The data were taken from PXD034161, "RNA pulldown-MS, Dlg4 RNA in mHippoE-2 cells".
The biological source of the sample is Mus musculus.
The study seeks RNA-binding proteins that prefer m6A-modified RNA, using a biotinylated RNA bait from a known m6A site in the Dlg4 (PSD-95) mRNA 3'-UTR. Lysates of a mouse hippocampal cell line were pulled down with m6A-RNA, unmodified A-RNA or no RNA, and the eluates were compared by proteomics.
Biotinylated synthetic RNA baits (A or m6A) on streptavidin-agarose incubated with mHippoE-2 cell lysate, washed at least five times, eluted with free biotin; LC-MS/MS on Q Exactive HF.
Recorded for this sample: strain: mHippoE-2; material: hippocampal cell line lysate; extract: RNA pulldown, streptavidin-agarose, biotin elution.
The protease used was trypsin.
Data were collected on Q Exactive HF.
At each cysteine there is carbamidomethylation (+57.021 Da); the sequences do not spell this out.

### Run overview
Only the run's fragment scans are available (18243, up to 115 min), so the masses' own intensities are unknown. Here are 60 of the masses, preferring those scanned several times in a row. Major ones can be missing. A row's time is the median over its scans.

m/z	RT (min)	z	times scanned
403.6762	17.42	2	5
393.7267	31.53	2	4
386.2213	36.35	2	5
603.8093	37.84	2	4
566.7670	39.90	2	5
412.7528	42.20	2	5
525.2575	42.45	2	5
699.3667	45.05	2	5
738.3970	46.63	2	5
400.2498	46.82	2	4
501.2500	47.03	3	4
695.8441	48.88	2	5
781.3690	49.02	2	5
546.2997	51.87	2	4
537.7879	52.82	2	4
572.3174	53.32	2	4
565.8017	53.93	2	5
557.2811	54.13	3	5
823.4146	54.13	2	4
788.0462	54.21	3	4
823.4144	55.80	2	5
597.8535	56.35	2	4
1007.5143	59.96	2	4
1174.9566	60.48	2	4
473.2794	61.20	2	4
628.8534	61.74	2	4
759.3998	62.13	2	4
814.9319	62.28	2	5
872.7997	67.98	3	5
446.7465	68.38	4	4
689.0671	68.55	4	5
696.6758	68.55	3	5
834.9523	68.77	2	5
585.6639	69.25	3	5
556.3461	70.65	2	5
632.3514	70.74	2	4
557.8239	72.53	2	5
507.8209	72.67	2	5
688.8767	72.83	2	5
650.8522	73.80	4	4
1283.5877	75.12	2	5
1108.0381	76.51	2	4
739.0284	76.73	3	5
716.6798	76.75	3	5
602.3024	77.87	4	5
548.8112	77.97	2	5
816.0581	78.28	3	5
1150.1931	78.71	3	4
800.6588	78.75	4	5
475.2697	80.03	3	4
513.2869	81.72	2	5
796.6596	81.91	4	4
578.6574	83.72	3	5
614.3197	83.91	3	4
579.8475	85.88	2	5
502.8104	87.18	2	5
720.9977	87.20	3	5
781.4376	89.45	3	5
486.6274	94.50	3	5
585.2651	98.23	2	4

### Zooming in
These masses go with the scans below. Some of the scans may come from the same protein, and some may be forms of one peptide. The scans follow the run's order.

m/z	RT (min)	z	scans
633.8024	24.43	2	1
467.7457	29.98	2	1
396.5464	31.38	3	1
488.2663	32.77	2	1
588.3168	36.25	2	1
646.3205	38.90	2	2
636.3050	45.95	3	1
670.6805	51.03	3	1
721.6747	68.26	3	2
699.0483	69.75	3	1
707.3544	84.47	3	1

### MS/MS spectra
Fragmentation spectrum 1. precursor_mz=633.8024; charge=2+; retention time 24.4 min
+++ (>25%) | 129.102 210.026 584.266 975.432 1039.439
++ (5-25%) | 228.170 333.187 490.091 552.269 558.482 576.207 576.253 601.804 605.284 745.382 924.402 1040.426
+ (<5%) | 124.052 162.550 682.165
Interpreted peaks: 333.19 -> y(3), 924.40 -> y(8), 1039.44 -> y(9), 584.27 -> y(10)(2+), 228.17 -> b(2), 745.38 -> y(7)-CH4SO, 975.43 -> y(9)-CH4SO, 552.27 -> y(10)-CH4SO(2+), 601.80 -> prec-CH4SO(2+)
Putative peptide: VKDDM[Oxidation]TEVTGR (0.85); alternatively none of these (0.15)

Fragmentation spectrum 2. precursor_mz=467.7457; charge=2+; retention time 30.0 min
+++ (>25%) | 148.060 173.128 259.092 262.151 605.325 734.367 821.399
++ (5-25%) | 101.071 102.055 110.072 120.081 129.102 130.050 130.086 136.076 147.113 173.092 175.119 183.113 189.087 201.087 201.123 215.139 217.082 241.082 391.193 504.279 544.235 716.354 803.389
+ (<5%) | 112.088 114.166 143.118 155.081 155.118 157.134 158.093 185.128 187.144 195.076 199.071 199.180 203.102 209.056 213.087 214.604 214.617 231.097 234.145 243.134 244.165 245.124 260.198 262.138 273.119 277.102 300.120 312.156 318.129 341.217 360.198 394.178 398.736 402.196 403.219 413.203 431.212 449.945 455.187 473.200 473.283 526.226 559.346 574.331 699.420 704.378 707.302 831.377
Interpreted peaks: 175.12 -> y(1), 262.15 -> y(2), 391.19 -> y(3), 504.28 -> y(4), 605.33 -> y(5), 734.37 -> y(6), 821.40 -> y(7), 201.12 -> b(2), 431.21 -> b(4), 158.09 -> y(1)-NH3, 245.12 -> y(2)-NH3, 716.35 -> y(6)-H2O, 803.39 -> y(7)-H2O, 402.20 -> y(7)-H2O(2+), 183.11 -> b(2)-H2O, 312.16 -> b(3)-H2O, 413.20 -> b(4)-H2O, 173.13 -> a(2), 403.22 -> a(4), 187.14 -> internal TI-CO, 189.09 -> internal SE-CO, 199.07 -> internal SE-H2O, 203.10 -> internal ET-CO, 213.09 -> internal ET-H2O, 215.14 -> internal TI, 217.08 -> internal SE, 231.10 -> internal ET, 243.13 -> internal IE, 300.12 -> internal SET-H2O, 318.13 -> internal SET, 102.06 -> immonium E, 112.09 -> immonium R-NH3
Putative peptide: ISETIESR (0.99)

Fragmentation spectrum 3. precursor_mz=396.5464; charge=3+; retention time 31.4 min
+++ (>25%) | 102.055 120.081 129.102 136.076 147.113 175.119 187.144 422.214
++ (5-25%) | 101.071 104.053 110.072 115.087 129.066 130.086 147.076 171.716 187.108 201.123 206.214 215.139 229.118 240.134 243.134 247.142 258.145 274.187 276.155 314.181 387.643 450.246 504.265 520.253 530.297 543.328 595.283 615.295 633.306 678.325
Interpreted peaks: 147.11 -> y(1), 276.16 -> y(2), 504.27 -> y(4), 633.31 -> y(5), 314.18 -> b(3), 129.10 -> y(1)-H2O, 130.09 -> y(1)-NH3, 258.15 -> y(2)-H2O, 615.30 -> y(5)-H2O, 240.13 -> b(2)-NH3, 120.08 -> b(2)-H2O(2+), 101.07 -> a(1), 102.06 -> immonium E
Putative peptide: QKGQLEDLEK (0.99)

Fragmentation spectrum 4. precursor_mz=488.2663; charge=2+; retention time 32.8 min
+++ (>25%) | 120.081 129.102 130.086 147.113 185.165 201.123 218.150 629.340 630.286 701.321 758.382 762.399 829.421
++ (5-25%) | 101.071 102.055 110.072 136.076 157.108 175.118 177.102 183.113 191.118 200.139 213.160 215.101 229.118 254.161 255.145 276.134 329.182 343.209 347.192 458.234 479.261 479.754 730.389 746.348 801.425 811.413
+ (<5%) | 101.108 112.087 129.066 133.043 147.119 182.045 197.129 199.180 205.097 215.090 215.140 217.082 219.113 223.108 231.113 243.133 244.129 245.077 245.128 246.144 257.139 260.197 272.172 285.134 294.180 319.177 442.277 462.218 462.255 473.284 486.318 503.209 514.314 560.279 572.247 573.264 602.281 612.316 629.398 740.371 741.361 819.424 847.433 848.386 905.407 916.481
Interpreted peaks: 147.11 -> y(1), 218.15 -> y(2), 347.19 -> y(3), 462.22 -> y(4), 819.42 -> y(7), 254.16 -> b(2), 514.31 -> b(4), 629.34 -> b(5), 758.38 -> b(6), 829.42 -> b(7), 129.10 -> y(1)-H2O, 130.09 -> y(1)-NH3, 200.14 -> y(2)-H2O, 201.12 -> y(2)-NH3, 329.18 -> y(3)-H2O, 612.32 -> b(5)-NH3, 740.37 -> b(6)-H2O, 741.36 -> b(6)-NH3, 811.41 -> b(7)-H2O, 486.32 -> a(4), 730.39 -> a(6), 801.43 -> a(7), 479.26 -> prec-H2O(2+), 479.75 -> prec-NH3(2+), 217.08 -> internal DE-CO, 229.12 -> internal ID, 245.08 -> internal DE, 245.13 -> internal PF, 602.28 -> internal PFIDE, 101.11 -> immonium K, 102.06 -> immonium E, 112.09 -> immonium R-NH3, 120.08 -> immonium F
Putative peptide: RPFIDEAK (0.99)

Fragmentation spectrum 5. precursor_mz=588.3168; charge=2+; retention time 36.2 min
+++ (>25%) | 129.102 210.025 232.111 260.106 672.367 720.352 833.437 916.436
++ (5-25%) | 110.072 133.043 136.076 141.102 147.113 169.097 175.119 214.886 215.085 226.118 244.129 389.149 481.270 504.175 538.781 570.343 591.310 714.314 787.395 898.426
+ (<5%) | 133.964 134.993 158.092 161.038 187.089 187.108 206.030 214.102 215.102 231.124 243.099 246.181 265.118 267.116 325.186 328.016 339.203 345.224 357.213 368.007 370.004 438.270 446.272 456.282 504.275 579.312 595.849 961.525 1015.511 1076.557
Interpreted peaks: 175.12 -> y(1), 504.28 -> y(4), 591.31 -> y(5), 720.35 -> y(6), 833.44 -> y(7), 961.53 -> y(8), 481.27 -> y(8)(2+), 1076.56 -> y(9), 538.78 -> y(9)(2+), 215.10 -> b(2), 456.28 -> b(4), 158.09 -> y(1)-NH3, 325.19 -> b(3)-H2O, 438.27 -> b(4)-H2O, 187.11 -> a(2), 579.31 -> prec-H2O(2+), 357.21 -> internal DKL
Putative peptide: VDKLESELSR (0.99)
Likely also present: CVEDPETGLR, charge 2, m/z 588.27; its peaks: 260.11 -> b(2), 345.22 -> y(3), 389.15 -> b(3), 446.27 -> y(4), 504.18 -> b(4), 672.37 -> y(6), 787.40 -> y(7), 916.44 -> y(8), 1015.51 -> y(9)

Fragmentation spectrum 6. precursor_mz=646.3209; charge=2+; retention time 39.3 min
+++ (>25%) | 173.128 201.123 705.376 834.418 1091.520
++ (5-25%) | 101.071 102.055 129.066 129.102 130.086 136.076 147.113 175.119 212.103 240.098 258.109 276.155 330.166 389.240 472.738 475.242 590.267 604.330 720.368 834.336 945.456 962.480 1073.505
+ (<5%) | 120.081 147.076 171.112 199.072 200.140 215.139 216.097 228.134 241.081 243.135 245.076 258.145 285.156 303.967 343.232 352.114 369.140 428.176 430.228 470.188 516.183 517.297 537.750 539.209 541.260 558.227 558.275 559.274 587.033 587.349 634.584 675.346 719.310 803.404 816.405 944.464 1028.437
Interpreted peaks: 147.11 -> y(1), 276.16 -> y(2), 389.24 -> y(3), 517.30 -> y(4), 604.33 -> y(5), 705.38 -> y(6), 834.42 -> y(7), 962.48 -> y(8), 1091.52 -> y(9), 201.12 -> b(2), 330.17 -> b(3), 129.10 -> y(1)-H2O, 130.09 -> y(1)-NH3, 258.15 -> y(2)-H2O, 816.41 -> y(7)-H2O, 944.46 -> y(8)-H2O, 945.46 -> y(8)-NH3, 472.74 -> y(8)-H2O(2+), 1073.51 -> y(9)-H2O, 537.75 -> y(9)-NH3(2+), 173.13 -> a(2), 215.14 -> internal LE-CO, 216.10 -> internal SQ, 240.10 -> internal EQ-H2O, 243.14 -> internal LE, 258.11 -> internal EQ, 430.23 -> internal TSQL, 101.07 -> immonium Q, 102.06 -> immonium E
Putative peptide: SLEQETSQLEK (0.99)

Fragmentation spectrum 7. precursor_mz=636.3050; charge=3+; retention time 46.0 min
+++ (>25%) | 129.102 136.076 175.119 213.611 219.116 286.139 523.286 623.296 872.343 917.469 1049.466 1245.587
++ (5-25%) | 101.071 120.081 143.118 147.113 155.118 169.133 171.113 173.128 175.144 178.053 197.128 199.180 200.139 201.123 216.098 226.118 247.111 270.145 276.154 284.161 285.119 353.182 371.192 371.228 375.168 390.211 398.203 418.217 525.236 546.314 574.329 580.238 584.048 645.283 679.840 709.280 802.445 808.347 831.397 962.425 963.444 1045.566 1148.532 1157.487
Interpreted peaks: 175.12 -> y(1), 418.22 -> y(3), 546.31 -> y(4), 962.43 -> y(8), 1049.47 -> y(9), 525.24 -> y(9)(2+), 1148.53 -> y(10), 1245.59 -> y(11), 623.30 -> y(11)(2+), 679.84 -> y(12)(2+), 247.11 -> b(2), 375.17 -> b(3), 398.20 -> b(4)-CH4SO, 219.12 -> a(2), 169.13 -> internal PV-CO, 173.13 -> internal SI-CO, 197.13 -> internal PV, 201.12 -> internal SI, 216.10 -> internal QS, 284.16 -> internal PVS, 101.07 -> immonium Q
Putative peptide: M[Oxidation]VQSSIPVSGEDDKWGR (0.99)

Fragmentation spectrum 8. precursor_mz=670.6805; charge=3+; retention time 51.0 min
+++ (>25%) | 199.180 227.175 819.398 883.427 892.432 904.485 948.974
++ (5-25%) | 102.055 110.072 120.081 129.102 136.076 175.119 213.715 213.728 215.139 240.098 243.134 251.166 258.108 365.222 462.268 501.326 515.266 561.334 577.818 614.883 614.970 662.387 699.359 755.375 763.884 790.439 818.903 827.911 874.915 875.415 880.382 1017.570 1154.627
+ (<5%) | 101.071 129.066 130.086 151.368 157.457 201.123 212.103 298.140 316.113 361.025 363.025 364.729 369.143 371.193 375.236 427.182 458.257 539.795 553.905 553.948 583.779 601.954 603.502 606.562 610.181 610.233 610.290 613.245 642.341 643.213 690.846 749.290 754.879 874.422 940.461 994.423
Interpreted peaks: 175.12 -> y(1), 375.24 -> y(3), 462.27 -> y(4), 561.33 -> y(5), 662.39 -> y(6), 790.44 -> y(7), 904.49 -> y(8), 1017.57 -> y(9), 1154.63 -> y(10), 577.82 -> y(10)(2+), 642.34 -> y(11)(2+), 699.36 -> y(12)(2+), 763.88 -> y(13)(2+), 827.91 -> y(14)(2+), 892.43 -> y(15)(2+), 948.97 -> y(16)(2+), 227.18 -> b(2), 690.85 -> y(12)-NH3(2+), 754.88 -> y(13)-H2O(2+), 755.38 -> y(13)-NH3(2+), 818.90 -> y(14)-H2O(2+), 819.40 -> y(14)-NH3(2+), 883.43 -> y(15)-H2O(2+), 940.46 -> y(16)-NH3(2+), 199.18 -> a(2), 201.12 -> internal TV, 215.14 -> internal LE-CO, 240.10 -> internal EQ-H2O, 243.13 -> internal LE, 258.11 -> internal EQ, 371.19 -> internal LEQ, 101.07 -> immonium Q, 102.06 -> immonium E, 110.07 -> immonium H
Putative peptide: ILEQENEHLNQTVSSLR (0.99)

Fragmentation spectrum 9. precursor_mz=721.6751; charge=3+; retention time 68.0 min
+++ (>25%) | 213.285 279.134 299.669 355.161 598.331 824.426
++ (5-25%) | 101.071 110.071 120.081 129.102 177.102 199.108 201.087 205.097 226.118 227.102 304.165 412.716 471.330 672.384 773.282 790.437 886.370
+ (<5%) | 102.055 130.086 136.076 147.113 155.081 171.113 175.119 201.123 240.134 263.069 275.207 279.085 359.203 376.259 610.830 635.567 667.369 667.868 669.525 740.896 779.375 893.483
Interpreted peaks: 175.12 -> y(1), 359.20 -> y(3), 598.33 -> y(6), 299.67 -> y(6)(2+), 824.43 -> y(8), 412.72 -> y(8)(2+), 263.07 -> b(2), 773.28 -> b(6), 886.37 -> b(7), 155.08 -> internal PG, 199.11 -> internal PE-CO, 201.09 -> internal AE, 201.12 -> internal IS, 226.12 -> internal PGA, 227.10 -> internal PE, 240.13 -> internal PAA, 355.16 -> internal PGAE, 102.06 -> immonium E, 136.08 -> immonium Y
Putative peptide: DM[Oxidation]ISM[Oxidation]YLPGAEVPEPAAPSR (0.90)

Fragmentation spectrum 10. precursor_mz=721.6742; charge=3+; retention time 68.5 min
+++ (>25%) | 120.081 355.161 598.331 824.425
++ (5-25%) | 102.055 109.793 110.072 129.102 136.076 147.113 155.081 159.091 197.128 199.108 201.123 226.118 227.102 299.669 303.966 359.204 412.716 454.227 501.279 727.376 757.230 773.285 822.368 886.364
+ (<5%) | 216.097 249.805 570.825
The same precursor as scan 9. The peaks in common include scan 9's b(6), b(7), y(3), y(6), y(6)(2+), y(8) and y(8)(2+).
Interpreted peaks: 359.20 -> y(3), 501.28 -> y(5), 598.33 -> y(6), 299.67 -> y(6)(2+), 727.38 -> y(7), 824.43 -> y(8), 412.72 -> y(8)(2+), 773.29 -> b(6), 886.36 -> b(7), 822.37 -> b(7)-CH4SO, 155.08 -> internal PG, 197.13 -> internal VP, 199.11 -> internal PE-CO, 201.12 -> internal IS, 226.12 -> internal PGA, 227.10 -> internal PE, 355.16 -> internal PGAE, 454.23 -> internal PGAEV, 102.06 -> immonium E, 136.08 -> immonium Y
Putative peptide: DM[Oxidation]ISM[Oxidation]YLPGAEVPEPAAPSR (0.90)

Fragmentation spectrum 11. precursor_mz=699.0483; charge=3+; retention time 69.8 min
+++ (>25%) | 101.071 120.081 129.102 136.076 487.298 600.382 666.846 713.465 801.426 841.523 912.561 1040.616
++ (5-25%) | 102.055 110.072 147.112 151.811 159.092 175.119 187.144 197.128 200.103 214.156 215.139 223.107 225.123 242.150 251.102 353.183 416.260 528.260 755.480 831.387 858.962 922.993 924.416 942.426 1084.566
Interpreted peaks: 175.12 -> y(1), 416.26 -> y(3), 487.30 -> y(4), 600.38 -> y(5), 713.47 -> y(6), 841.52 -> y(7), 912.56 -> y(8), 1040.62 -> y(9), 242.15 -> b(2), 942.43 -> b(8), 225.12 -> b(2)-NH3, 353.18 -> b(3)-H2O, 924.42 -> b(8)-H2O, 101.07 -> a(1), 214.16 -> a(2), 200.10 -> internal QA, 102.06 -> immonium E
Putative peptide: QLETQNNNLQAQILALQR (0.99)

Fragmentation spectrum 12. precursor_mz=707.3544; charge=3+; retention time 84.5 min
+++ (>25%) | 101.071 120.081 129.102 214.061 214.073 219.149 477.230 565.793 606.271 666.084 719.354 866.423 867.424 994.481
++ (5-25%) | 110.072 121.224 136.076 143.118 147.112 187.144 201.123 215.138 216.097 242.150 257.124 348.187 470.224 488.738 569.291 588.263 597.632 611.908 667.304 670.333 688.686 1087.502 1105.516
Interpreted peaks: 147.11 -> y(1), 348.19 -> y(3), 477.23 -> y(4), 606.27 -> y(5), 719.35 -> y(6), 866.42 -> y(7), 994.48 -> y(8), 216.10 -> b(3), 129.10 -> y(1)-H2O, 588.26 -> y(5)-H2O, 488.74 -> y(8)-H2O(2+), 1105.52 -> y(9)-NH3, 667.30 -> b(8)-H2O, 867.42 -> b(10)-H2O, 101.07 -> a(2), 187.14 -> internal TL-CO, 201.12 -> internal VT, 215.14 -> internal TL, 242.15 -> internal LQ, 257.12 -> internal QQ, 470.22 -> internal PGSEV, 569.29 -> internal PGSEVV, 120.08 -> immonium F
Putative peptide: AGSPGSEVVTLQQFLEESNK (0.90)

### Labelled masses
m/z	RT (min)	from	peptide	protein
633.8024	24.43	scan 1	VKDDM[Oxidation]TEVTGR	Ago1
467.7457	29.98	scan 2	ISETIESR	Ccdc88a
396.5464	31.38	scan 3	QKGQLEDLEK	Ccdc88a
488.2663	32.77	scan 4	RPFIDEAK	Sox2 (or a close relative)
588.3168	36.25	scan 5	VDKLESELSR	Ccdc88a
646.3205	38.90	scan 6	SLEQETSQLEK	Ccdc88a
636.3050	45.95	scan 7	M[Oxidation]VQSSIPVSGEDDKWGR	Ccdc88a
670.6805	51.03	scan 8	ILEQENEHLNQTVSSLR	Ccdc88a
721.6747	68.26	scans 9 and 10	DM[Oxidation]ISM[Oxidation]YLPGAEVPEPAAPSR	Sox2
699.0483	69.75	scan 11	QLETQNNNLQAQILALQR	Ccdc88a
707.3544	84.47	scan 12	AGSPGSEVVTLQQFLEESNK	Ccdc88a

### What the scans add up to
- Scans 2, 3, 5, 6, 7, 8, 11 and 12: 8 peptides of Girdin (Ccdc88a, Q5SNZ0). These scans cover residues 322-331, 555-571, 819-829, 1016-1032, 1071-1088, 1208-1217, 1661-1668 and 1675-1694 of its 1873 residues.
- Scans 4, 9 and 10: 2 peptides of Transcription factor SOX-2 (Sox2, P48432). These scans cover residues 90-97 and 274-293 of its 319 residues. 1 of the peptides could also come from a close relative.